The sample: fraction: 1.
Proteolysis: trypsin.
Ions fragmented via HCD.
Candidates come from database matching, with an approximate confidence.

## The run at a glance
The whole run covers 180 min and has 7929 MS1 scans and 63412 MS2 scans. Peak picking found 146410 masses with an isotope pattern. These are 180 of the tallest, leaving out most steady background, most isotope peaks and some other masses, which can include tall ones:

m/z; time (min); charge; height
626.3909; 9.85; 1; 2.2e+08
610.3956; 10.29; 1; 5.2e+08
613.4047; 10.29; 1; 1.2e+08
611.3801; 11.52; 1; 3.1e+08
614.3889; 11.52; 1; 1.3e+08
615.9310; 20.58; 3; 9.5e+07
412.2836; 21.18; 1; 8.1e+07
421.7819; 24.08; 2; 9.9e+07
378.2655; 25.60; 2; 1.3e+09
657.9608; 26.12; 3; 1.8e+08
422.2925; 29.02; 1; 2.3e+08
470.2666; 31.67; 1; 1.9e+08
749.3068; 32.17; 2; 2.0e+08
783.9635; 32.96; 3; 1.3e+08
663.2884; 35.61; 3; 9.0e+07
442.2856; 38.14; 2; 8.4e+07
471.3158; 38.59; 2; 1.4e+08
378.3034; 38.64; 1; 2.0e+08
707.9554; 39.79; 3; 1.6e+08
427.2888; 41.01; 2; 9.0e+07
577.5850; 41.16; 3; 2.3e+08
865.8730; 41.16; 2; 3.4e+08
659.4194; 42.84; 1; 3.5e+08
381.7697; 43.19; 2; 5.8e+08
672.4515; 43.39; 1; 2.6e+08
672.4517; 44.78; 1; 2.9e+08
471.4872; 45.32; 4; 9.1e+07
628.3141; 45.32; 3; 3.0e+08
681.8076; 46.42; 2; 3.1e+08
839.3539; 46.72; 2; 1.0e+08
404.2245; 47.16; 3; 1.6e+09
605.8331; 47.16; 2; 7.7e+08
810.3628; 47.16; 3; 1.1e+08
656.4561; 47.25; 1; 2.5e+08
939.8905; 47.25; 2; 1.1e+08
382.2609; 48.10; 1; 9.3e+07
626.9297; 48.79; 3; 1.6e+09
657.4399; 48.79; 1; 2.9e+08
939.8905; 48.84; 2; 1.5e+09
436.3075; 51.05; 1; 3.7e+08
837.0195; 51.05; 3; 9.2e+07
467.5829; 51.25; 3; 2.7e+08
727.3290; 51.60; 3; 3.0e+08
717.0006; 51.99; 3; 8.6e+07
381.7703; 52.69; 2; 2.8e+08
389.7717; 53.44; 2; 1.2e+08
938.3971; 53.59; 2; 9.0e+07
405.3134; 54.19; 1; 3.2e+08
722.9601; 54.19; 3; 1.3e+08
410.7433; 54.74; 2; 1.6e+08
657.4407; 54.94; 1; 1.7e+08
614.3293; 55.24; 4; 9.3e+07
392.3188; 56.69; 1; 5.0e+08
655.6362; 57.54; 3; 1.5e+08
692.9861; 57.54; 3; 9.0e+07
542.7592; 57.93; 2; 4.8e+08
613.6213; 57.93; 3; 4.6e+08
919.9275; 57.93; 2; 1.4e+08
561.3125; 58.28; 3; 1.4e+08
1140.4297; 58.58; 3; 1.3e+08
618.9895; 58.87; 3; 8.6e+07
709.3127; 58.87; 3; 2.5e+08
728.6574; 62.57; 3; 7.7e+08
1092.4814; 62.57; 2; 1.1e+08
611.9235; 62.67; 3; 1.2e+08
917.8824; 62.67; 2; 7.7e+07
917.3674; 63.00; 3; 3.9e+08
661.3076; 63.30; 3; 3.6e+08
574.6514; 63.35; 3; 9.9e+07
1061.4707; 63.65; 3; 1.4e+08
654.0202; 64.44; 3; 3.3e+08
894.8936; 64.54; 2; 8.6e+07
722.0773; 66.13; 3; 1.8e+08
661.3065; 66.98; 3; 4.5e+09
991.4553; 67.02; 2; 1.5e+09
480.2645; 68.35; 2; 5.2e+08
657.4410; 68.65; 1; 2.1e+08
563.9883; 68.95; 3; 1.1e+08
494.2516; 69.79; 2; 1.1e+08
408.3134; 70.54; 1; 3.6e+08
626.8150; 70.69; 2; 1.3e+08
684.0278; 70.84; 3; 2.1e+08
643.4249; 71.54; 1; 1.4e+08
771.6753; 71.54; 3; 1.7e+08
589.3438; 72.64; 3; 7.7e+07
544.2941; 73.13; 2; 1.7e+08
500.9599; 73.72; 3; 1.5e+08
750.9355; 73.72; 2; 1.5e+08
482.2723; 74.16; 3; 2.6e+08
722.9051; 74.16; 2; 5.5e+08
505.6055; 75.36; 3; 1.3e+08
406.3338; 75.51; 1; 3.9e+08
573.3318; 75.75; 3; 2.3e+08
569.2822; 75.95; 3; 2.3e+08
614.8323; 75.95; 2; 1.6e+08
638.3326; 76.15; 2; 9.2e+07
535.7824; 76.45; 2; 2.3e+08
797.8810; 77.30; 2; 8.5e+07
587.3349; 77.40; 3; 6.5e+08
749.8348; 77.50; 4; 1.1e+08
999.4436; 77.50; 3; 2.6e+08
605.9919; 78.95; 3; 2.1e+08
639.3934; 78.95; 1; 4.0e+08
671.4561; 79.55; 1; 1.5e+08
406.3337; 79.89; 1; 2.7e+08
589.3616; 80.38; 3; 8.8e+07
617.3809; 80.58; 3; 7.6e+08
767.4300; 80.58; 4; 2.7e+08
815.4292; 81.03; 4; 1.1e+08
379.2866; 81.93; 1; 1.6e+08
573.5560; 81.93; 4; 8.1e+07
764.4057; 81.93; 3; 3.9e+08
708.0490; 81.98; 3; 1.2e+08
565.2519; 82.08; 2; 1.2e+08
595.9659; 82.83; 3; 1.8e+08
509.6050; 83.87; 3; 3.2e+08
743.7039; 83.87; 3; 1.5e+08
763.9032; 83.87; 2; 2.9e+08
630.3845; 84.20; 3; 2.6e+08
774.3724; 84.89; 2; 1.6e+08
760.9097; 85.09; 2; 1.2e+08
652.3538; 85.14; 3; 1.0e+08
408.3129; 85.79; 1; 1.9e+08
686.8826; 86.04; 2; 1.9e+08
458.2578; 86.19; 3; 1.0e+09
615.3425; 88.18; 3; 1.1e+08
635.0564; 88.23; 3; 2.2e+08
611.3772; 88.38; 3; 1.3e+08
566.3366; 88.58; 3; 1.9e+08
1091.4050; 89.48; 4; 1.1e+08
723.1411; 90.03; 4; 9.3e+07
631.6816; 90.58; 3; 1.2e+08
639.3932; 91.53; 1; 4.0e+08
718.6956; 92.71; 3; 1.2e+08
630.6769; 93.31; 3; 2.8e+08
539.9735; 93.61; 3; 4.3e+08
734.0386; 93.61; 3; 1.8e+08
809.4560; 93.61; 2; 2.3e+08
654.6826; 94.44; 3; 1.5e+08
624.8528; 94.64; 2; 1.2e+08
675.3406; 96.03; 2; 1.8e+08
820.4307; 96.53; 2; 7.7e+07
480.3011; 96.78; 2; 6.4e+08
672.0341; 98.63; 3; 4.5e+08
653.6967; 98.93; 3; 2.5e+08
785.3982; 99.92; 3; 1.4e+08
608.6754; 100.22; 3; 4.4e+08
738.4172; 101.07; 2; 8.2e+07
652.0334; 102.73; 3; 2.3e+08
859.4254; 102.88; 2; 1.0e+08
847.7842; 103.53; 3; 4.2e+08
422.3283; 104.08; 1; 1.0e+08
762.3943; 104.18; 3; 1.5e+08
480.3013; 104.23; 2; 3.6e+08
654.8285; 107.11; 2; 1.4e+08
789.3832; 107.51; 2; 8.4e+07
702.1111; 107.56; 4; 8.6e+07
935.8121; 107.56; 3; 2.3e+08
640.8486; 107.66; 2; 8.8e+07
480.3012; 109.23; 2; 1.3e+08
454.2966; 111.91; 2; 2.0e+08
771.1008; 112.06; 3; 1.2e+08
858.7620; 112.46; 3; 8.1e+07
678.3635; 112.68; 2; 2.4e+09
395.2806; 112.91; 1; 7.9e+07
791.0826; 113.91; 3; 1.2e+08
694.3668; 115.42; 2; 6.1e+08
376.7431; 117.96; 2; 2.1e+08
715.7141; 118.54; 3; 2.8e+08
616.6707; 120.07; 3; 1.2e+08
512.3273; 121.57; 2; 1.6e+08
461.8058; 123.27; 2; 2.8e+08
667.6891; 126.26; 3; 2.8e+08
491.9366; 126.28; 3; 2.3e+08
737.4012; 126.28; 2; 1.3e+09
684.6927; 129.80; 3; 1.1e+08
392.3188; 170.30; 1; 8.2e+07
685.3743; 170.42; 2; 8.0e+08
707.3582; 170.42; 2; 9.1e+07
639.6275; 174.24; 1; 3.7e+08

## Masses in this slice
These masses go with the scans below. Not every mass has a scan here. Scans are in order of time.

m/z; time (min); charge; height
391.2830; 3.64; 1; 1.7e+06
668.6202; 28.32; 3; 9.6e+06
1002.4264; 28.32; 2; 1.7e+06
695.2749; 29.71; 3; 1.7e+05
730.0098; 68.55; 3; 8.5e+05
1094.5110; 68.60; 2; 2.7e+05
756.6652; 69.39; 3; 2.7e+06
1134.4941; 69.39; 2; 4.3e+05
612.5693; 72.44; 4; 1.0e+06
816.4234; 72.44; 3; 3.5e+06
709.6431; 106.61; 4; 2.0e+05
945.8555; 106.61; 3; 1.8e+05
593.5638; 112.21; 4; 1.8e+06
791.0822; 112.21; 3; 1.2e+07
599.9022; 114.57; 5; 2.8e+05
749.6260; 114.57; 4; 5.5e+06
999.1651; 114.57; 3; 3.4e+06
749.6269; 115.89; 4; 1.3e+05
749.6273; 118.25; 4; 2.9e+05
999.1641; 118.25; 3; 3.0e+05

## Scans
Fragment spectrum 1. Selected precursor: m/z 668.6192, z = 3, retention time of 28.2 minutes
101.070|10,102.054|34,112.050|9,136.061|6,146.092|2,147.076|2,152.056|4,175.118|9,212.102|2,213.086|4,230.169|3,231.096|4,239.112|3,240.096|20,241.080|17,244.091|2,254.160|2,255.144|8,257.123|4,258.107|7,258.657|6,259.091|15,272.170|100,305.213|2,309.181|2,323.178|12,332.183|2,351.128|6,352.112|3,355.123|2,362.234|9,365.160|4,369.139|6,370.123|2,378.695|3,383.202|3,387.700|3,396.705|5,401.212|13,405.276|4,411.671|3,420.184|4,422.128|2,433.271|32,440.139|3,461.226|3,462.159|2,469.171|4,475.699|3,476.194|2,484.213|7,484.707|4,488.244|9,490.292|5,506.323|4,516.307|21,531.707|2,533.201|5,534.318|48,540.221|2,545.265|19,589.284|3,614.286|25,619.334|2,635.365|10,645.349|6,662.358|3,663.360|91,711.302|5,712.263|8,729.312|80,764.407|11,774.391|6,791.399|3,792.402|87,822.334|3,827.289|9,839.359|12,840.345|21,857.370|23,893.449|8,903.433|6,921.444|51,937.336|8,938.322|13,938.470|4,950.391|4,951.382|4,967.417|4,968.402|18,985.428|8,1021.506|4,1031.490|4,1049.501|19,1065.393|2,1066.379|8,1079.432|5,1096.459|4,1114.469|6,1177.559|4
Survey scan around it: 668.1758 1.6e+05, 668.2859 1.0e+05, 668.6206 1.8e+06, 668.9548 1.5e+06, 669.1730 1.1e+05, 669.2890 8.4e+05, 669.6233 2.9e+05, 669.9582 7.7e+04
Best match: [TMTpro]-GATEEEQQDS[Phospho]GSEPR - 99%
Labelled peaks: y2 (272.170); b4 (663.360); b5 (792.402); y7-H3PO4 (729.312); b6 (921.444); b3 (534.318); imm(E) (102.054); b2 (433.271); y6-H3PO4 (614.286); y8-H3PO4 (857.370); b3-H2O (516.307); internal EQ-H2O (240.096); b7 (1049.501); y5 (545.265); internal EE-H2O (241.080); internal EE (259.091); y8-NH3 (938.322); y3 (401.212); a5 (764.407); a4 (635.365); imm(Q) (101.070); b1 (362.234); y4 (488.244); y1 (175.118); y7 (827.289); y6 (712.263); a6 (893.449); y8-H2O (937.336); y9-H3PO4 (985.428); y9-NH3 (1066.379); y2-NH3 (255.144); internal EQ (258.107); b4-H2O (645.349); b5-H2O (774.391); y10-H3PO4 (1114.469); b6-H2O (903.433); y9-H2O 2+ (533.201); b8 (1177.559); internal QQ (257.123); a2 (405.276); b7-H2O (1031.490); a3 (506.323); a7 (1021.506); y7-H3PO4 2+ (365.160); y8-H2O 2+ (469.171); internal TE-H2O (213.086); internal TE (231.096); y3-H2O (383.202); internal QD (244.091); y2-H2O (254.160); y9-H2O (1065.393); intact tag (305.213)

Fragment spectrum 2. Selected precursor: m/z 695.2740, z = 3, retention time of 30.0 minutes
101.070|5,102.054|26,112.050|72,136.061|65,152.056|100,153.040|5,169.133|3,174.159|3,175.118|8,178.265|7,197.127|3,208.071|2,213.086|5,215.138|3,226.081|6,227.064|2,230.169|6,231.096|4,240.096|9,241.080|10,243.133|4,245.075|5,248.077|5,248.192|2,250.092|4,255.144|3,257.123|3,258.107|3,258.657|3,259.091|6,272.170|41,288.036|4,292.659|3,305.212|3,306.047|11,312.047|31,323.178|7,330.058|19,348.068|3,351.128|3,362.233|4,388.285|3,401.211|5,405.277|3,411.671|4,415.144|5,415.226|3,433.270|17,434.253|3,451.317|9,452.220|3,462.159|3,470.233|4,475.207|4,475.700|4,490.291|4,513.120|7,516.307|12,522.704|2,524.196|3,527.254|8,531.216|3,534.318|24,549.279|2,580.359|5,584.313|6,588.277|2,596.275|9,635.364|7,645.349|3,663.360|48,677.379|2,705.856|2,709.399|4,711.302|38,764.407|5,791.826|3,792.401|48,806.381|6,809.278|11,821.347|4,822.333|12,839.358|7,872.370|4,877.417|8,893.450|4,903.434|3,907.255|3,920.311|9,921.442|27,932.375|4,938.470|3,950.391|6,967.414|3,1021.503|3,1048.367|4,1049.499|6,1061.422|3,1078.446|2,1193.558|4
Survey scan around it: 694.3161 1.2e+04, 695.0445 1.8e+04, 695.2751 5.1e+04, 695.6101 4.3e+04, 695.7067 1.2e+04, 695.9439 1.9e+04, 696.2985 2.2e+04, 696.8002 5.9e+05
Relative to scan 1, this peptide measures about 79.96 Da heavier. The peaks in common include that scan's b3, b4, b5, b6, b7, y1, y2 and y3. Moved by the same mass: scan 1's y7 to 907.255.
Best match: [TMTpro]-GATEEEQQDS[Phospho]GS[Phospho]EPR - 95%
Labelled peaks: b4 (663.360); b5 (792.401); y2 (272.170); b6 (921.442); imm(E) (102.054); b3 (534.318); b2 (433.270); b3-H2O (516.307); y7-H3PO4 (809.278); y5-H3PO4 (527.254); y1 (175.118); a4 (635.364); b7 (1049.499); imm(Q) (101.070); y3 (401.211); a5 (764.407); b1 (362.233); a6 (893.450); y4-H3PO4 (470.233); b6-H2O (903.434); intact tag (305.212); y2-NH3 (255.144); a7 (1021.503); b4-H2O (645.349); a2 (405.277); y7 (907.255)

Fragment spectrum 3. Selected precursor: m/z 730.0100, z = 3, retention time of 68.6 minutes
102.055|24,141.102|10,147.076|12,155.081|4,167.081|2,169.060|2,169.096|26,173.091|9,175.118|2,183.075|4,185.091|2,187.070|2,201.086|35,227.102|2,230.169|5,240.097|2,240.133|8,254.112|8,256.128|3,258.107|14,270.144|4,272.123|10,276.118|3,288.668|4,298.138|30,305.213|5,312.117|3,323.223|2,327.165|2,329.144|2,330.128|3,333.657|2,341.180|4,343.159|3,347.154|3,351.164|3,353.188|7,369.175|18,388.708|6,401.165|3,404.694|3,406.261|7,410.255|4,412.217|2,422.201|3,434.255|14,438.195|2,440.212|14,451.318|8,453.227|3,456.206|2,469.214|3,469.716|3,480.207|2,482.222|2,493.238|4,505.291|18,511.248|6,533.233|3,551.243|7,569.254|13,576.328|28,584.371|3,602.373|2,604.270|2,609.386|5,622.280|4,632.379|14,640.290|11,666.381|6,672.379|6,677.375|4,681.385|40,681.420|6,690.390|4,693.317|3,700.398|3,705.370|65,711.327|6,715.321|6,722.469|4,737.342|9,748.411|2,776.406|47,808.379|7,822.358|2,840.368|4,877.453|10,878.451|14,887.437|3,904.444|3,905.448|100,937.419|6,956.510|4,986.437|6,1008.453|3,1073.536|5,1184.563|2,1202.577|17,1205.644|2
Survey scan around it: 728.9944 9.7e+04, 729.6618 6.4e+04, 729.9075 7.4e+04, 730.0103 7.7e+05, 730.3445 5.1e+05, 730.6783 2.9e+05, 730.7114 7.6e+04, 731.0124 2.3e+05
Best match: [TMTpro]-EAAEAEPAEPSSPAAEAEGA - 99%
Labelled peaks: b6 (905.448); b4 (705.370); b5 (776.406); internal AEP (298.138); b3 (576.328); imm(E) (102.055); internal AEPA (369.175); b2 (505.291); b9 (1202.577); b1 (434.255); internal PSSPA (440.212); y3-H2O (258.107); internal PAEPSS (569.254); y2 (147.076); internal AAE (272.123); a6 (877.453); internal AAE-H2O (254.112); internal PAA (240.133); a1 (406.261); internal PSSPAA (511.248); y8 (715.321); y11 (986.437); b8 (1073.536); intact tag (305.213); a4 (677.375); y3 (276.118); y4 (347.154); b6-H2O (887.437); internal AEAE (401.165); internal AAEA (343.159); internal SPA (256.128); internal EAE-H2O (312.117); internal EAE (330.128); internal PAEPS (482.222); y4-H2O (329.144); a5 (748.411); b9-H2O (1184.563); internal SPAA (327.165)

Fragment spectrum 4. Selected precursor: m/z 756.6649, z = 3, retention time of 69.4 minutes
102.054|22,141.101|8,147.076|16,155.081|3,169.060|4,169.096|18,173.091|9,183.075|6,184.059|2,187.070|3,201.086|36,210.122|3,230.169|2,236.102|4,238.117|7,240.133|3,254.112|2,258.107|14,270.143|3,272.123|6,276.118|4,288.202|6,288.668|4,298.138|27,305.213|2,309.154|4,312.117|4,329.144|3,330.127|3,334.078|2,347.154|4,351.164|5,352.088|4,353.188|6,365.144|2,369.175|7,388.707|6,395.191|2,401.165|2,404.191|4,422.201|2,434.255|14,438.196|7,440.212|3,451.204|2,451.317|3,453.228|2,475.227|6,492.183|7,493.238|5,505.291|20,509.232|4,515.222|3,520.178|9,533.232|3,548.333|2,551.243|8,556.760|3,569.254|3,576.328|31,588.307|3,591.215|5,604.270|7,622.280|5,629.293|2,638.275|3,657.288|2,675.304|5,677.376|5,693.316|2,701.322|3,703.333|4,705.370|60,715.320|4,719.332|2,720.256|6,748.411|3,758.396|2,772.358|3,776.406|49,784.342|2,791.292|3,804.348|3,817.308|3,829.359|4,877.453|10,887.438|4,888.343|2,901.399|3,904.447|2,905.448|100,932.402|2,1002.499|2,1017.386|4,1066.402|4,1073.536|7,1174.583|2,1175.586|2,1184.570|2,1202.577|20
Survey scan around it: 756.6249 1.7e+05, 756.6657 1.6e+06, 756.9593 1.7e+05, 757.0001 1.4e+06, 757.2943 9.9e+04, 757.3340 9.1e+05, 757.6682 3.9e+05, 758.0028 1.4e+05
Relative to scan 3, this peptide measures about 79.96 Da heavier. Shared peaks include scan 3's b5, b6, b8, b9, y2, y3, y4 and y8. Shifted by that mass: scan 3's y11 to 1066.402.
Best match: [TMTpro]-EAAEAEPAEPSS[Phospho]PAAEAEGA - 80%; or [TMTpro]-EAAEAEPAEPS[Phospho]SPAAEAEGA - 15%
The fragments leave the site open.
Labelled peaks, taking the likeliest candidate: b6 (905.448); b4 (705.370); b5 (776.406); internal AE (201.086); b3 (576.328); internal AEP (298.138); imm(E) (102.054); b2 (505.291); b9 (1202.577); internal PA (169.096); y2 (147.076); y3-H2O (258.107); b1 (434.255); a6 (877.453); internal PSS[Phospho]PA (520.178); internal AE-CO (173.091); internal PA-CO (141.101); b8 (1073.536); internal AEPA (369.175); internal AE-H2O (183.075); internal AAE (272.123); a4 (677.376); internal PSS[Phospho]PAA (591.215); y4 (347.154); internal PSS[Phospho] (352.088); y3 (276.118); internal EAE-H2O (312.117); b6-H2O (887.438); y8 (715.320); y11 (1066.402); internal EG-H2O (169.060); internal EG (187.070); a5 (748.411); internal EAE (330.127); internal PAAEA (440.212); y4-H2O (329.144); internal PAA (240.133); internal PAAEAE (569.254); a9 M+1 (1175.586); intact tag (305.213); a9 (1174.583); internal AAE-H2O (254.112); internal AEAE (401.165); b9-H2O (1184.570); internal PAEP (395.191); a3 (548.333); b7 (1002.499); y9-H3PO4 (784.342); internal PSS[Phospho]-H2O (334.078); b5-H2O (758.396)

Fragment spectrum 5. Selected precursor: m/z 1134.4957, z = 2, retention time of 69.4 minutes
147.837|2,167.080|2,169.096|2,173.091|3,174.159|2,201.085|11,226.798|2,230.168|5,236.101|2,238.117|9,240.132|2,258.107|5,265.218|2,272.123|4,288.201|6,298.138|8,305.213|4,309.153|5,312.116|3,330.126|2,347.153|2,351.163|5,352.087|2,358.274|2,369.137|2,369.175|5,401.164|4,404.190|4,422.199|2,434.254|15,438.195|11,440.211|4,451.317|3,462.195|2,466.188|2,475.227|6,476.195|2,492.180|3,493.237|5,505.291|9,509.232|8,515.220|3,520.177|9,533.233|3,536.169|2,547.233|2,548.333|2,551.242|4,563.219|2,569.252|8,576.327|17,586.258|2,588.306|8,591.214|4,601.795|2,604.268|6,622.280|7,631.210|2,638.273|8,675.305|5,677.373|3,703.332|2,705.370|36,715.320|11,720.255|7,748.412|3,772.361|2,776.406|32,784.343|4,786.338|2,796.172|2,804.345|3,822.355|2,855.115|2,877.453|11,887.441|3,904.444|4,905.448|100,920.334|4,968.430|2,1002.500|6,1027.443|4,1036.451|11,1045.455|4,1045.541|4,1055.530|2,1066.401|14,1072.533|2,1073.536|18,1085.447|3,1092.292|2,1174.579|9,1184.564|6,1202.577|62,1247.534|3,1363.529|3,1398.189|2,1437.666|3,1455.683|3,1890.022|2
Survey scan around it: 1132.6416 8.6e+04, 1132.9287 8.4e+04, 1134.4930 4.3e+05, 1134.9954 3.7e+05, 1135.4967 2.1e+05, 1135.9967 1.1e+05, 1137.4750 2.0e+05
Against scan 3, the neutral mass is about 79.97 Da heavier. The peaks in common include that scan's b3, b4, b5, b6, b8, b9, y4 and y8. Moved by the same mass: that scan's y11 to 1066.401.
Best match: [TMTpro]-EAAEAEPAEPSS[Phospho]PAAEAEGA - 90%; or [TMTpro]-EAAEAEPAEPS[Phospho]SPAAEAEGA - 5%
The fragments leave the site open.
Labelled peaks, taking the likeliest candidate: b6 (905.448); b9 (1202.577); b4 (705.370); b5 (776.406); b8 (1073.536); b3 (576.327); b1 (434.254); y11 (1066.401); a6 (877.453); y8 (715.320); internal AE (201.085); b2 (505.291); a9 (1174.579); internal PSS[Phospho]PA (520.177); internal AEP (298.138); internal PAAEAE (569.252); b7 (1002.500); b9-H2O (1184.564); y3-H2O (258.107); internal AEPA (369.175); y9-H3PO4 (784.343); internal AAE (272.123); internal PSS[Phospho]PAA (591.214); internal AEAE (401.164); internal PAAEA (440.211); a8 (1045.541); intact tag (305.213); a5 (748.412); y14 (1363.529); b12-H3PO4 (1455.683); b6-H2O (887.441); internal EAE-H2O (312.116); a4 (677.373); internal AE-CO (173.091); internal PA (169.096); internal PAA (240.132); a3 (548.333); y11-H3PO4 (968.430); internal EAE (330.126); y6 (547.233); y5 (476.195); internal PSS[Phospho] (352.087); b8-H2O (1055.530); y4 (347.153)

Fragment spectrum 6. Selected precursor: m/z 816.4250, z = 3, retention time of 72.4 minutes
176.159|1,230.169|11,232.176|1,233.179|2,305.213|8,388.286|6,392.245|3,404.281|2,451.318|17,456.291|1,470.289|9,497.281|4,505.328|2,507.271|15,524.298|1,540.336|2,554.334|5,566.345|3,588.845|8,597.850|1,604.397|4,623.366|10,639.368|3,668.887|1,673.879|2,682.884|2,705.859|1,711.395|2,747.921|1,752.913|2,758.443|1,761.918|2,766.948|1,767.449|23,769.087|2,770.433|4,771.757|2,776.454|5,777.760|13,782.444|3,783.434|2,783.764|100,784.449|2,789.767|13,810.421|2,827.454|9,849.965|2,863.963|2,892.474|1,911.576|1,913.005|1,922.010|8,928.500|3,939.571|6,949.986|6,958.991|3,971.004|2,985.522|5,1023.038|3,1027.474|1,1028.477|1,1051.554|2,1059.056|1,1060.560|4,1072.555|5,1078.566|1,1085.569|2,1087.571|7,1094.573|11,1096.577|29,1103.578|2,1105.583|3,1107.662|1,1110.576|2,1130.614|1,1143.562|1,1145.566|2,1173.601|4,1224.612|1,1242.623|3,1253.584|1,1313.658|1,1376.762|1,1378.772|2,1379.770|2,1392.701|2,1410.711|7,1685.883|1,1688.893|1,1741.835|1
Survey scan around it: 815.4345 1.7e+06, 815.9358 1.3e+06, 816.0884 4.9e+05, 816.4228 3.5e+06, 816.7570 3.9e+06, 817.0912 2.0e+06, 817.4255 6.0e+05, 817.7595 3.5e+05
Best match: [TMTpro]-SDK[TMTpro]PAS[Phospho]TSGTGFGDK[TMTpro] - 95%
Labelled peaks: p-H3PO4 3+ (783.764); y1 (451.318); b2 (507.271); y3 (623.366); b3 2+ (470.289); y5 (827.454); intact tag (305.213); b6-H3PO4 2+ (588.845); y13-H3PO4 2+ (922.010); y12-H3PO4 (1410.711); b14-H3PO4 2+ (949.986); b3 (939.571); y7 (985.522); y8 (1072.555); b5 2+ (554.334); y9 (1173.601); y4 (770.433); y6 (928.500); y2 (566.345); y10-H3PO4 (1242.623); b7-H3PO4 2+ (639.368); b1 (392.245); b8-H3PO4 2+ (682.884); b10-H3PO4 2+ (761.918); b9-H3PO4 2+ (711.395); b12-H3PO4 2+ (863.963); p-H2O 3+ (810.421); y13 2+ (971.004); y12-H3PO4 2+ (705.859); y11-H3PO4 (1313.658); b13-H3PO4 2+ (892.474); a3 (911.576); b5 (1107.662)

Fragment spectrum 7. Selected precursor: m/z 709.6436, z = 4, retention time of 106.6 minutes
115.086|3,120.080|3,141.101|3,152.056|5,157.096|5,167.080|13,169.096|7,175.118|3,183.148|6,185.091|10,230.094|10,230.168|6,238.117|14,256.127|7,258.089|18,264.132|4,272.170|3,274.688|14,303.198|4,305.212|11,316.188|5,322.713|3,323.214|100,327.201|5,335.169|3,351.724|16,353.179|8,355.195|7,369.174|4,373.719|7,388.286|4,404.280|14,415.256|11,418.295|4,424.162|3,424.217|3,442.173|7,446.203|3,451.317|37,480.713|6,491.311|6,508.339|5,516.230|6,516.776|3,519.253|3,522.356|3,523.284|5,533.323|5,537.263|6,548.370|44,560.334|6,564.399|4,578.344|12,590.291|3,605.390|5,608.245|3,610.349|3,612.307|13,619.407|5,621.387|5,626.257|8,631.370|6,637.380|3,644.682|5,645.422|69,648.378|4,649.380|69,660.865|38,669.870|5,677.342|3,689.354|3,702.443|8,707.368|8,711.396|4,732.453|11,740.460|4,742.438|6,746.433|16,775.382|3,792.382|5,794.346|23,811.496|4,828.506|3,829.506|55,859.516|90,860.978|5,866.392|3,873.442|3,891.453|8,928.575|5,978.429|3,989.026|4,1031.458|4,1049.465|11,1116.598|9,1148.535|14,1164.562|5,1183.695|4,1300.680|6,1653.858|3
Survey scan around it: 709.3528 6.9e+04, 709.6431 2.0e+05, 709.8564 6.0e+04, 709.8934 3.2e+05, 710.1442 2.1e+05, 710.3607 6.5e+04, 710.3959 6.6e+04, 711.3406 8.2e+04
Best match: [TMTpro]-VSSAPIPC[Carbamidomethyl]PSPSPAPSAVPSPPK[TMTpro] - 99%
Labelled peaks: y3 2+ (323.214); b6 (859.516); b4 (649.380); y3 (645.422); y5 (829.506); y2 (548.370); y1 (451.317); internal PC[Carbamidomethyl] (258.089); b5 (746.433); y2 2+ (274.688); b1 (404.280); internal SAP-H2O (238.117); internal PS-H2O (167.080); b3 (578.344); y5 2+ (415.256); intact tag (305.212); y4 (732.453); internal PC[Carbamidomethyl]-CO (230.094); internal PS (185.091); b8 (1116.598); internal PC[Carbamidomethyl]PSPS (626.257); internal PSPA (353.179); internal SAP (256.127); internal PC[Carbamidomethyl]PS (442.173); internal PSAV (355.195); internal AP (169.096); b4-H2O (631.370); b2 (491.311); internal PSPSPA (537.263); b3-H2O (560.334); b10 (1300.680); internal PS-CO (157.096); internal PAPSAV (523.284); a4 (621.387); y6 (928.575); y12-NH3 2+ (711.396); y9 (1183.695); y5-H2O (811.496); y17 2+ (989.026); internal PSPS (369.174); internal PAPSA (424.217); internal AP-CO (141.101)

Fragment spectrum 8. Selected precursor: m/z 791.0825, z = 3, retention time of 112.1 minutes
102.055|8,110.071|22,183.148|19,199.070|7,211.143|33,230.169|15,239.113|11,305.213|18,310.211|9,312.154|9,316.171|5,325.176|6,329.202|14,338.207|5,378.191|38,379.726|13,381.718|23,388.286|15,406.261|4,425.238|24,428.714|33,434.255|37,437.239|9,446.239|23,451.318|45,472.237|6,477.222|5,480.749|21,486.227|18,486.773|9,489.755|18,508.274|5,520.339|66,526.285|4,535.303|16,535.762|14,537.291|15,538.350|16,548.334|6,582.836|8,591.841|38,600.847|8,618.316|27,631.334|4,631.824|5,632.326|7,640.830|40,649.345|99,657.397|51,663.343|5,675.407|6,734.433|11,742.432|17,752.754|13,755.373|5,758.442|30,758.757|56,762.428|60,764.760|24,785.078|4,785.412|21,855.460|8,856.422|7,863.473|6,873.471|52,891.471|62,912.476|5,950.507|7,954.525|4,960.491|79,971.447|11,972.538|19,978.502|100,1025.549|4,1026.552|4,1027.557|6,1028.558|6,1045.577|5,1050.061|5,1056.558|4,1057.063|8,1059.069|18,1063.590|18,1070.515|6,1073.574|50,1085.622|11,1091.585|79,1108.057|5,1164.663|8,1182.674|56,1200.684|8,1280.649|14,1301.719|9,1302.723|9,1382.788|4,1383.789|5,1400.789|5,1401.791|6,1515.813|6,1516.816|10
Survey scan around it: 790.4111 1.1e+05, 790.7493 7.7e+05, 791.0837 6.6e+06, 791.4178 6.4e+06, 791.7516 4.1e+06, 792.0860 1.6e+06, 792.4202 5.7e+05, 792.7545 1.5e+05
Best match: [TMTpro]-ETNLESLPLVDTHS[Phospho]K[TMTpro] - 99%
Labelled peaks: b6 (978.502); b3 (649.345); b7 (1091.585); b6-H2O (960.491); y2-H3PO4 (520.339); b5 (891.471); b4 (762.428); y8-H3PO4 (1182.674); y3-H3PO4 (657.397); b7-H2O (1073.574); y1 (451.318); y8 2+ (640.830); y3 2+ (378.191); y8-H3PO4 2+ (591.841); b1 (434.255); internal LP (211.143); y4 2+ (428.714); y4-H3PO4 (758.442); y2 (618.316); internal PLVD (425.238); imm(H) (110.071); p-NH3 3+ (785.412); y6-H3PO4 (972.538); internal LP-CO (183.148); intact tag (305.213); y5 2+ (486.227); a7 (1063.590); b2 (535.303); y6 2+ (535.762); y3-H3PO4 2+ (329.202); y8 (1280.649); y4-H3PO4 2+ (379.726); y5 (971.447); a4 (734.433); internal TH (239.113); y7-H3PO4 (1085.622); b11 M+1 (1516.816); b9 M+1 (1302.723); y6-H3PO4 2+ (486.773); y5-H3PO4 2+ (437.239); b9 (1301.719); internal PLV (310.211); imm(E) (102.055); a6 (950.507); y4 (856.422); y8-H2O 2+ M+1 (632.326); b10 M+1 (1401.791); b11 (1515.813); a5 (863.473); y6 (1070.515); internal PLVDTH (663.343); b10-H2O M+1 (1383.789); y3 (755.373); b10 (1400.789); y5-H2O 2+ (477.222); y8-H2O 2+ (631.824); b3-H2O (631.334); b10-H2O (1382.788); a1 (406.261); internal PLVDT (526.285); p-H2O 3+ (785.078)

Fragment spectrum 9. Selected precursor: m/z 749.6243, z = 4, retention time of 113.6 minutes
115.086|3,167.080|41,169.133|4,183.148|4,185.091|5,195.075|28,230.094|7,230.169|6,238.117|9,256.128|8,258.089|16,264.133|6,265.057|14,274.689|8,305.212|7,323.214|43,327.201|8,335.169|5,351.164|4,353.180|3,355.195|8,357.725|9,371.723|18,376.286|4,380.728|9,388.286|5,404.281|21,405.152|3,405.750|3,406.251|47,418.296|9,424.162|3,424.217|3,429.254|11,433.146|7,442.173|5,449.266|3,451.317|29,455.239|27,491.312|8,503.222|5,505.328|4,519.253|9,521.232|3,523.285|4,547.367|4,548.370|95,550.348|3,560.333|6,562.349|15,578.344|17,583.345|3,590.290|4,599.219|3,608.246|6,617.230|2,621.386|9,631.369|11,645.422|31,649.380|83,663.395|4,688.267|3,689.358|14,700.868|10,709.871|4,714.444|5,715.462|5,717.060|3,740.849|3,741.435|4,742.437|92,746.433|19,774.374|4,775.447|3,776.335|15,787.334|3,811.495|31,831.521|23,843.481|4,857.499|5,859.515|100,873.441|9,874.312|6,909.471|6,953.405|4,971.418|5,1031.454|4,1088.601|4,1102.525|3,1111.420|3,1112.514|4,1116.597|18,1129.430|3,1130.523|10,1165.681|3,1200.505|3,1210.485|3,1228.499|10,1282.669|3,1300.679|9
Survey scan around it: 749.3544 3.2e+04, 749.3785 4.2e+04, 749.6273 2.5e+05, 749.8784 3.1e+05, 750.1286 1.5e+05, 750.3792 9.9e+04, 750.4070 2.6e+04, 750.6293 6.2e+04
Against scan 7, this peptide measures about 159.92 Da heavier. The peaks in common include scan 7's b6, b8, b10, y1, y2, y2 2+, y3 and y3 2+.
Best match: [TMTpro]-VSSAPIPC[Carbamidomethyl]PSPS[Phospho]PAPSAVPS[Phospho]PPK[TMTpro] - 90%; or [TMTpro]-VSSAPIPC[Carbamidomethyl]PS[Phospho]PSPAPSAVPS[Phospho]PPK[TMTpro] - 5%
The fragments leave the site open.
Labelled peaks, taking the likeliest candidate: b6 (859.515); y2 (548.370); b4 (649.380); y5-H3PO4 2+ (406.251); y3 2+ (323.214); internal PS-H2O (167.080); y3 (645.422); y5-H3PO4 (811.495); y1 (451.317); y5 2+ (455.239); a6 (831.521); b1 (404.281); b5 (746.433); b8 (1116.597); b3 (578.344); internal PC[Carbamidomethyl] (258.089); internal PS[Phospho] (265.057); b4-H2O (631.369); y4-H3PO4 2+ (357.725); b10 (1300.679); a4 (621.386); internal SAP-H2O (238.117); internal SAP (256.128); internal PSAV (355.195); b2 (491.312); y2 2+ (274.689); internal PC[Carbamidomethyl]-CO (230.094); intact tag (305.212); internal PS[Phospho]PA (433.146); y5 (909.471); b3-H2O (560.333); internal PC[Carbamidomethyl]PS (442.173); internal PS (185.091); y4-H3PO4 (714.444); a1 (376.286); internal PAPSAV (523.285); a8 (1088.601); y9-H3PO4 2+ (583.345); internal PAPSA (424.217); y9-H3PO4 (1165.681); b10-H2O (1282.669); internal PAPS (353.180); a3 (550.348); internal PSPS[Phospho]PA (617.230)

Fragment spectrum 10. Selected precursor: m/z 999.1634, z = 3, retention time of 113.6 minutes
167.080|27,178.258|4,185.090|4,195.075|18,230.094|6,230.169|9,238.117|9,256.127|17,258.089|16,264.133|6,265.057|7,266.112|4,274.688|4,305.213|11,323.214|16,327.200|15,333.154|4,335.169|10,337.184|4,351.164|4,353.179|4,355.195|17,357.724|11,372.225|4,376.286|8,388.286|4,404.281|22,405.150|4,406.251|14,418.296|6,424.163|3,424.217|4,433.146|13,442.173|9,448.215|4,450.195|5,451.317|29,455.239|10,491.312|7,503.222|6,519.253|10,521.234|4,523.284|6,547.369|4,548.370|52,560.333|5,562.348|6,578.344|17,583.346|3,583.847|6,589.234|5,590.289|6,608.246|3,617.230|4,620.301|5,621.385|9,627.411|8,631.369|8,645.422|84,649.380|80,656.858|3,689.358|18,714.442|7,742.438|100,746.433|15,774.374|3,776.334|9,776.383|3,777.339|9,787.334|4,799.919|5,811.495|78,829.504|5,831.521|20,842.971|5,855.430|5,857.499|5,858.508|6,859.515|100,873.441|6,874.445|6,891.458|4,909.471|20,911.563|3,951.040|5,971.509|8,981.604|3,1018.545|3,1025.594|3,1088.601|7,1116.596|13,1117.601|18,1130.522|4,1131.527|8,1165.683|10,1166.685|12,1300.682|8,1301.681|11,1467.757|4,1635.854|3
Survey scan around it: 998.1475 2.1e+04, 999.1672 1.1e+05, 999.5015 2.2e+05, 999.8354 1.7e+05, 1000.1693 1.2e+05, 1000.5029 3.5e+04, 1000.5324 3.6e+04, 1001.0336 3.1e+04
Same neutral mass as scan 9, in a different charge state and at about the same time. The peaks in common include scan 9's b10, y1, y2, y2 2+, y3, y3 2+, y5 and y5 2+.
Best match: [TMTpro]-VSSAPIPC[Carbamidomethyl]PSPS[Phospho]PAPSAVPS[Phospho]PPK[TMTpro] - 80%; or [TMTpro]-VSSAPIPC[Carbamidomethyl]PS[Phospho]PSPAPSAVPS[Phospho]PPK[TMTpro] - 5%
The fragments leave the site open.
Labelled peaks, taking the likeliest candidate: b6 (859.515); y3 (645.422); b4 (649.380); y5-H3PO4 (811.495); y2 (548.370); y1 (451.317); internal PS-H2O (167.080); b1 (404.281); y5 (909.471); a6 (831.521); b8 M+1 (1117.601); internal PSAV (355.195); b3 (578.344); internal SAP (256.127); internal PC[Carbamidomethyl] (258.089); y3 2+ (323.214); b5 (746.433); y5-H3PO4 2+ (406.251); b8 (1116.596); internal PS[Phospho]PA (433.146); y9-H3PO4 M+1 (1166.685); intact tag (305.213); b10 M+1 (1301.681); y4-H3PO4 2+ (357.724); y9-H3PO4 (1165.683); y5 2+ (455.239); internal SAP-H2O (238.117); internal PC[Carbamidomethyl]PS (442.173); a4 (621.385); y3-H2O (627.411); a1 (376.286); b4-H2O (631.369); b10 (1300.682); y4-H3PO4 (714.442); b2 (491.312); internal PS[Phospho] (265.057); a8 (1088.601); internal PAPSAV (523.284); internal PC[Carbamidomethyl]-CO (230.094); b3-H2O (560.333); internal PAPS (353.179); internal PS (185.090); internal PSPS[Phospho]PA (617.230); y2 2+ (274.688); y5-H2O (891.458); internal PAPSA (424.217); y9-H3PO4 2+ (583.346); y7-H3PO4 (981.604)

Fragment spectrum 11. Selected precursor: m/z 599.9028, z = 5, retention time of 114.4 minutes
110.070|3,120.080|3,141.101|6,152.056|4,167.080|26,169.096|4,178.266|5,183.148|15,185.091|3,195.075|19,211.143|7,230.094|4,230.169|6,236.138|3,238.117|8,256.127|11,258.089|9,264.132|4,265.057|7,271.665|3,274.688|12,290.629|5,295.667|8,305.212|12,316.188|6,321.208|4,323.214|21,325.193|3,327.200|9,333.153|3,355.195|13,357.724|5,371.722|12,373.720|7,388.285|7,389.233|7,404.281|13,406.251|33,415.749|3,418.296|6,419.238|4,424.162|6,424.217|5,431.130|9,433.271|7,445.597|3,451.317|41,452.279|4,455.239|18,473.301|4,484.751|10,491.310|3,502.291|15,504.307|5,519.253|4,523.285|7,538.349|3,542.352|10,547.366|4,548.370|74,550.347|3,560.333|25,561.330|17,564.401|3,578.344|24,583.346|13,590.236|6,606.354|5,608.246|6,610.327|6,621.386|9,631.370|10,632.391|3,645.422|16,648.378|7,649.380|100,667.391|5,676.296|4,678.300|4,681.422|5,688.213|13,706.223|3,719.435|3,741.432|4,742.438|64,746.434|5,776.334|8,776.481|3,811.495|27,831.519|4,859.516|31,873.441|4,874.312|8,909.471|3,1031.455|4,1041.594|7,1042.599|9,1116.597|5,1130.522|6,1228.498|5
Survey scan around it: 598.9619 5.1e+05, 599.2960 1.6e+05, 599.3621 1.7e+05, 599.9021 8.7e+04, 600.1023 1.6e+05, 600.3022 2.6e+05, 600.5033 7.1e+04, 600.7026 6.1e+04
Best match: [TMTpro]-VSSAPIPC[Carbamidomethyl]PSPS[Phospho]PAPSAVPS[Phospho]PPK[TMTpro] - 50%; or [TMTpro]-VSSAPIPC[Carbamidomethyl]PS[Phospho]PSPAPSAVPS[Phospho]PPK[TMTpro] - 45%
The fragments leave the site open.
Labelled peaks, taking the likeliest candidate: b4 (649.380); y2 (548.370); y1 (451.317); y5-H3PO4 2+ (406.251); b6 (859.516); y5-H3PO4 (811.495); internal PS-H2O (167.080); b3-H2O (560.333); b3 (578.344); y3 2+ (323.214); y5 2+ (455.239); y3 (645.422); internal PI-CO (183.148); y9-H3PO4 2+ (583.346); b1 (404.281); internal PSAV (355.195); y2 2+ (274.688); intact tag (305.212); internal SAP (256.127); b4-H2O (631.370); internal PC[Carbamidomethyl] (258.089); a4 (621.386); internal SAP-H2O (238.117); internal PAPSAV (523.285); internal PI (211.143); internal PS[Phospho] (265.057); internal AP-CO (141.101); internal PAPSA (424.217); b8 (1116.597); y11-H3PO4 2+ (667.391); y4-H3PO4 2+ (357.724); b5 (746.434); internal AP (169.096); internal PC[Carbamidomethyl]-CO (230.094); a6 (831.519); b2-H2O (473.301); y5 (909.471); b2 (491.310); internal PC[Carbamidomethyl]PSPS[Phospho] (706.223); internal PS (185.091); a3 (550.347)

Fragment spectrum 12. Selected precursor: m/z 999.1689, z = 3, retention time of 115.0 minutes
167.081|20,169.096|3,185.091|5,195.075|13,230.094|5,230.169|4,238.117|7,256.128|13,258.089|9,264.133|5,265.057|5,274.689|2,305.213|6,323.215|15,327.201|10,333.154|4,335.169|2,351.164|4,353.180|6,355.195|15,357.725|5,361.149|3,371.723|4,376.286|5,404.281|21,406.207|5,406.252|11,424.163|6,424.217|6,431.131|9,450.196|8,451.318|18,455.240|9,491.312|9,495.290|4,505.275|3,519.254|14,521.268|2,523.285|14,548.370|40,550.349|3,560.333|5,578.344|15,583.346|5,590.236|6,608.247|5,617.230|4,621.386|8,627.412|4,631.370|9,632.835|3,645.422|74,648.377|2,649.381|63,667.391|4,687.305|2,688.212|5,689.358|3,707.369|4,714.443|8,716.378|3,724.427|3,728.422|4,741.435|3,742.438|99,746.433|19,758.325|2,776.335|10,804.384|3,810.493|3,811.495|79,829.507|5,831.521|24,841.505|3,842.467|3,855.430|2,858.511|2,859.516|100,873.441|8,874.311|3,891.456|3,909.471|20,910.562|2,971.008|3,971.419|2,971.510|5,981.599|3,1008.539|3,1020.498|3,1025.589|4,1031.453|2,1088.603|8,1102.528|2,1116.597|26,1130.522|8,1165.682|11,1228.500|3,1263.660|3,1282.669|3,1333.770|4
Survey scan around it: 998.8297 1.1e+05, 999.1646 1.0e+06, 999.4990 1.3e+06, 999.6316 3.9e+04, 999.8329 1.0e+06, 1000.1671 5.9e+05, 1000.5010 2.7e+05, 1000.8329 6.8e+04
Same neutral mass as scan 9, at another charge. The peaks in common include that scan's b8, y1, y2, y2 2+, y3, y3 2+, y5 and y5 2+.
Best match: [TMTpro]-VSSAPIPC[Carbamidomethyl]PSPS[Phospho]PAPSAVPS[Phospho]PPK[TMTpro] - 50%; or [TMTpro]-VSSAPIPC[Carbamidomethyl]PS[Phospho]PSPAPSAVPS[Phospho]PPK[TMTpro] - 45%
The fragments leave the site open.
Labelled peaks, taking the likeliest candidate: b6 (859.516); y5-H3PO4 (811.495); y3 (645.422); b4 (649.381); y2 (548.370); b8 (1116.597); a6 (831.521); b1 (404.281); y5 (909.471); internal PS-H2O (167.081); b5 (746.433); y1 (451.318); y3 2+ (323.215); internal PSAV (355.195); b3 (578.344); internal PAPSAV (523.285); internal SAP (256.128); y9-H3PO4 (1165.682); y5-H3PO4 2+ (406.252); b4-H2O (631.370); b2 (491.312); internal PC[Carbamidomethyl] (258.089); y5 2+ (455.240); a4 (621.386); a8 (1088.603); y4-H3PO4 (714.443); internal SAP-H2O (238.117); intact tag (305.213); internal PAPSA (424.217); internal PAPS (353.180); a1 (376.286); b3-H2O (560.333); internal PS[Phospho] (265.057); internal PS (185.091); y4-H3PO4 2+ (357.725); internal PC[Carbamidomethyl]-CO (230.094); y9-H3PO4 2+ (583.346); internal PSPS[Phospho]PA (617.230); b5-H2O (728.422); y11-H3PO4 (1333.770); y11-H2O 2+ (707.369); y11-H3PO4 2+ (667.391); y3-H2O (627.412); y9 (1263.660); b10-H2O (1282.669); y5-H2O (891.456); internal AP (169.096); y7-H3PO4 (981.599); y11 2+ (716.378); a3 (550.349); y6 (1008.539); b6-H2O (841.505); y2 2+ (274.689); y6-H3PO4 (910.562)

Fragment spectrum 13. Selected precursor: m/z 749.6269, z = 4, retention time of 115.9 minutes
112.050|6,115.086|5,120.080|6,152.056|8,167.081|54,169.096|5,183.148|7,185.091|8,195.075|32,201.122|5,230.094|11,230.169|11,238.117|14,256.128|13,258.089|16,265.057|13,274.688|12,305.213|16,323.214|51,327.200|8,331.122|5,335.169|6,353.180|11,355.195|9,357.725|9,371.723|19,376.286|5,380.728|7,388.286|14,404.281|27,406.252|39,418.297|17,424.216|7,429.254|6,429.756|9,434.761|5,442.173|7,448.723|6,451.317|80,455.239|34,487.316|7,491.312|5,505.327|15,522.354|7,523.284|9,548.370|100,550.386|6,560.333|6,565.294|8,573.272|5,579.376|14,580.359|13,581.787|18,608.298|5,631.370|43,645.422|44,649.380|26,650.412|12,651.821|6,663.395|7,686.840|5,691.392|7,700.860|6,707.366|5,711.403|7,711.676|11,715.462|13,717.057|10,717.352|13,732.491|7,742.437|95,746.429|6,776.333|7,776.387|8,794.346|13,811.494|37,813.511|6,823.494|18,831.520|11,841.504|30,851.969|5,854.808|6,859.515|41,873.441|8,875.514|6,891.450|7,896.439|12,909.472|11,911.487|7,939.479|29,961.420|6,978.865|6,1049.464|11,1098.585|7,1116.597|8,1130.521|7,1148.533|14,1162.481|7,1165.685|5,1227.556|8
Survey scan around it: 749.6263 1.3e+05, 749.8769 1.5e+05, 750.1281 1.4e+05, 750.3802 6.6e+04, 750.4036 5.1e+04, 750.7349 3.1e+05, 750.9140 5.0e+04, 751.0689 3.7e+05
Best match: [TMTpro]-VSSAPIPC[Carbamidomethyl]PS[Phospho]PSPAPSAVPS[Phospho]PPK[TMTpro] - 45%; or [TMTpro]-VSSAPIPC[Carbamidomethyl]PSPS[Phospho]PAPSAVPS[Phospho]PPK[TMTpro] - 40%
The fragments leave the site open.
Labelled peaks, taking the likeliest candidate: y2 (548.370); y1 (451.317); internal PS-H2O (167.081); y3 2+ (323.214); y3 (645.422); b4-H2O (631.370); b6 (859.515); y5-H3PO4 2+ (406.252); y5-H3PO4 (811.494); y5 2+ (455.239); b6-H2O (841.504); b1 (404.281); b4 (649.380); intact tag (305.213); internal PC[Carbamidomethyl] (258.089); internal SAP-H2O (238.117); internal PS[Phospho] (265.057); internal SAP (256.128); y2 2+ (274.688); a6 (831.520); internal PC[Carbamidomethyl]-CO (230.094); y5 (909.472); internal PSPA (353.180); y4-H3PO4 2+ (357.725); internal PAPSAV (523.284); internal PSAV (355.195); b8 (1116.597); internal PS (185.091); internal PAPSA (424.216); b8-H2O (1098.585); b5 (746.429); b3-H2O (560.333); y11-H2O 2+ (707.366); a1 (376.286); y9-H3PO4 (1165.685); b2 (491.312); internal AP (169.096)

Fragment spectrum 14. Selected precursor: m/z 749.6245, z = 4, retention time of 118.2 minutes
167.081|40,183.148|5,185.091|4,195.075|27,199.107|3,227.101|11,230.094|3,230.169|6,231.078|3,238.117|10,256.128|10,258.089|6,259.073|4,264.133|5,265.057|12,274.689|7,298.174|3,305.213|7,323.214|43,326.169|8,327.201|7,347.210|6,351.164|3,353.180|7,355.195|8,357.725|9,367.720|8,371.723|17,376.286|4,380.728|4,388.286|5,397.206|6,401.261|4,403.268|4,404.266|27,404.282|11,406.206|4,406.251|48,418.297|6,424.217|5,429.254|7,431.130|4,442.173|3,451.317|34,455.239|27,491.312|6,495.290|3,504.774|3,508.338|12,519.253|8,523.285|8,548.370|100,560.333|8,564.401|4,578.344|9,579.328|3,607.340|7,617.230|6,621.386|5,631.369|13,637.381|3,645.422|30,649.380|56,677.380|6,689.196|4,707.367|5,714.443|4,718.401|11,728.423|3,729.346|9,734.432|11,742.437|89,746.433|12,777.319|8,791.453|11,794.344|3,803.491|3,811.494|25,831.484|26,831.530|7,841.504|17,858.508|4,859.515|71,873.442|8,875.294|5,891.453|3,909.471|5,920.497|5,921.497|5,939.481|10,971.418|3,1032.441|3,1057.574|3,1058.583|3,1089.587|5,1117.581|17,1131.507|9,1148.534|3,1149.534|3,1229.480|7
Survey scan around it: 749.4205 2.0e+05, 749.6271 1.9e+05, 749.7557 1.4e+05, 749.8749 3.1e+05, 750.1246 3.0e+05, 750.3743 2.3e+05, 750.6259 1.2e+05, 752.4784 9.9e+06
Best match: [TMTpro]-VSSAPIPC[Carbamidomethyl]PSPSPAPS[Phospho]AVPS[Phospho]PPK[TMTpro] - 35%; or [TMTpro]-VSSAPIPC[Carbamidomethyl]PS[Phospho]PSPAPSAVPS[Phospho]PPK[TMTpro] - 25%; or [TMTpro]-VSSAPIPC[Carbamidomethyl]PSPS[Phospho]PAPSAVPS[Phospho]PPK[TMTpro] - 25%
The fragments leave the site open.
Labelled peaks, taking the likeliest candidate: y2 (548.370); b6 (859.515); b4 (649.380); y5-H3PO4 2+ (406.251); y3 2+ (323.214); internal PS-H2O (167.081); y1 (451.317); y3 (645.422); y5 2+ (455.239); y5-H3PO4 (811.494); b6-H2O (841.504); b4-H2O (631.369); internal PS[Phospho] (265.057); b5 (746.433); b1 (404.282); internal SAP (256.128); internal SAP-H2O (238.117); b3 (578.344); y4-H3PO4 2+ (357.725); b3-H2O (560.333); intact tag (305.213); y2 2+ (274.689); internal PSPA (353.180); internal PC[Carbamidomethyl] (258.089); b2 (491.312); internal PSPAPS[Phospho] (617.230); y5 (909.471); y11-H3PO4 2+ (707.367); a4 (621.386); y4-H3PO4 (714.443); internal PS (185.091); a1 (376.286); b5-H2O (728.423); internal PC[Carbamidomethyl]PS (442.173); internal PC[Carbamidomethyl]-CO (230.094); y5-H2O (891.453); y6 2+ (504.774)

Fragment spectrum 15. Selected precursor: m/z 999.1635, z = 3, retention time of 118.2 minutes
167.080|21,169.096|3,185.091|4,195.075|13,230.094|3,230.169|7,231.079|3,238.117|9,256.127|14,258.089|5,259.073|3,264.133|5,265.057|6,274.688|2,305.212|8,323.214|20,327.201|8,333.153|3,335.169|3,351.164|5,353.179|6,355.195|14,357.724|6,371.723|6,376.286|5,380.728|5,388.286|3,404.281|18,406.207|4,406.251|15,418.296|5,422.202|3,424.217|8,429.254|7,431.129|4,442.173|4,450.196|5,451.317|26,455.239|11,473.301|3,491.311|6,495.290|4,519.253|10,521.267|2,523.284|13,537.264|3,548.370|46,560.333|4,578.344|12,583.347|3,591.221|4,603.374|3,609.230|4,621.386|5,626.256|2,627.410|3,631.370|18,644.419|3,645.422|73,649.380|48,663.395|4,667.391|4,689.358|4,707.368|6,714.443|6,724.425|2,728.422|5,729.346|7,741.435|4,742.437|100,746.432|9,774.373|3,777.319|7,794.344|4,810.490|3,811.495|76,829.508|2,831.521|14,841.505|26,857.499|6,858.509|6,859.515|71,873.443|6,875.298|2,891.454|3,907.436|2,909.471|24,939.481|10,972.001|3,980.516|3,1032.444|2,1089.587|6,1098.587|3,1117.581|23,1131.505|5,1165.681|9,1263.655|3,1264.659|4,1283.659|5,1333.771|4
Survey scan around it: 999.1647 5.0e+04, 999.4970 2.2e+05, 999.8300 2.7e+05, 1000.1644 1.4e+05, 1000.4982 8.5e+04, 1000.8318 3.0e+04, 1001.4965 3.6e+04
Same neutral mass as scan 9, in a different charge state, but 5 min later. Shared peaks include scan 9's b6, y1, y2, y2 2+, y3, y3 2+, y5 and y5 2+.
Best match: [TMTpro]-VSSAPIPC[Carbamidomethyl]PSPS[Phospho]PAPSAVPS[Phospho]PPK[TMTpro] - 60%; or [TMTpro]-VSSAPIPC[Carbamidomethyl]PS[Phospho]PSPAPSAVPS[Phospho]PPK[TMTpro] - 35%
The fragments leave the site open.
Labelled peaks, taking the likeliest candidate: y5-H3PO4 (811.495); y3 (645.422); b6 (859.515); b4 (649.380); y2 (548.370); b6-H2O (841.505); y1 (451.317); y5 (909.471); internal PS-H2O (167.080); y3 2+ (323.214); b1 (404.281); b4-H2O (631.370); y5-H3PO4 2+ (406.251); internal PSAV (355.195); internal SAP (256.127); a6 (831.521); internal PAPSAV (523.284); b3 (578.344); y5 2+ (455.239); b5 (746.432); y9-H3PO4 (1165.681); internal SAP-H2O (238.117); intact tag (305.212); internal PAPSA (424.217); y11-H2O 2+ (707.368); internal PAPS (353.179); y4-H3PO4 2+ (357.724); y4-H3PO4 (714.443); b2 (491.311); internal PS[Phospho] (265.057); a1 (376.286); internal PC[Carbamidomethyl] (258.089); b5-H2O (728.422); a4 (621.386); internal PC[Carbamidomethyl]PS (442.173); y11-H3PO4 2+ (667.391); b3-H2O (560.333); internal PS (185.091); y11-H3PO4 (1333.771); y9 M+1 (1264.659); y5-H2O (891.454); internal AP (169.096); b8-H2O (1098.587); y9 (1263.655); y9-H3PO4 2+ (583.347); b2-H2O (473.301); y3-H2O (627.410); internal PC[Carbamidomethyl]-CO (230.094); y2 2+ (274.688)

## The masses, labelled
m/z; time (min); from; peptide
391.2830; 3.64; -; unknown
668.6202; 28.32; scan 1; [TMTpro]-GATEEEQQDS[Phospho]GSEPR
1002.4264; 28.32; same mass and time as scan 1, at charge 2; [TMTpro]-GATEEEQQDS[Phospho]GSEPR
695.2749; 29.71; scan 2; [TMTpro]-GATEEEQQDS[Phospho]GS[Phospho]EPR
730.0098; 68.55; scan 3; [TMTpro]-EAAEAEPAEPSSPAAEAEGA
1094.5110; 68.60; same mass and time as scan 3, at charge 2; [TMTpro]-EAAEAEPAEPSSPAAEAEGA
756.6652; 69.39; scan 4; [TMTpro]-EAAEAEPAEPSS[Phospho]PAAEAEGA (site uncertain)
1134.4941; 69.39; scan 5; [TMTpro]-EAAEAEPAEPSS[Phospho]PAAEAEGA (site uncertain)
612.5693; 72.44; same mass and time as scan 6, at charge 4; [TMTpro]-SDK[TMTpro]PAS[Phospho]TSGTGFGDK[TMTpro]
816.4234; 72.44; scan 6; [TMTpro]-SDK[TMTpro]PAS[Phospho]TSGTGFGDK[TMTpro]
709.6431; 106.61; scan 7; [TMTpro]-VSSAPIPC[Carbamidomethyl]PSPSPAPSAVPSPPK[TMTpro]
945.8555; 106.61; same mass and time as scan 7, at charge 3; [TMTpro]-VSSAPIPC[Carbamidomethyl]PSPSPAPSAVPSPPK[TMTpro]
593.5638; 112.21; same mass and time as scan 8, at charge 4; [TMTpro]-ETNLESLPLVDTHS[Phospho]K[TMTpro]
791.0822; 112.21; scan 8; [TMTpro]-ETNLESLPLVDTHS[Phospho]K[TMTpro]
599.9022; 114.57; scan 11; [TMTpro]-VSSAPIPC[Carbamidomethyl]PSPS[Phospho]PAPSAVPS[Phospho]PPK[TMTpro] (site uncertain)
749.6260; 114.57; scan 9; [TMTpro]-VSSAPIPC[Carbamidomethyl]PSPS[Phospho]PAPSAVPS[Phospho]PPK[TMTpro] (site uncertain)
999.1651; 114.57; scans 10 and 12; [TMTpro]-VSSAPIPC[Carbamidomethyl]PSPS[Phospho]PAPSAVPS[Phospho]PPK[TMTpro] (site uncertain)
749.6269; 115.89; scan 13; [TMTpro]-VSSAPIPC[Carbamidomethyl]PS[Phospho]PSPAPSAVPS[Phospho]PPK[TMTpro] (site uncertain)
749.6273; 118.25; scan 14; [TMTpro]-VSSAPIPC[Carbamidomethyl]PSPSPAPS[Phospho]AVPS[Phospho]PPK[TMTpro] (site uncertain)
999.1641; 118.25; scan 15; [TMTpro]-VSSAPIPC[Carbamidomethyl]PSPS[Phospho]PAPSAVPS[Phospho]PPK[TMTpro] (site uncertain)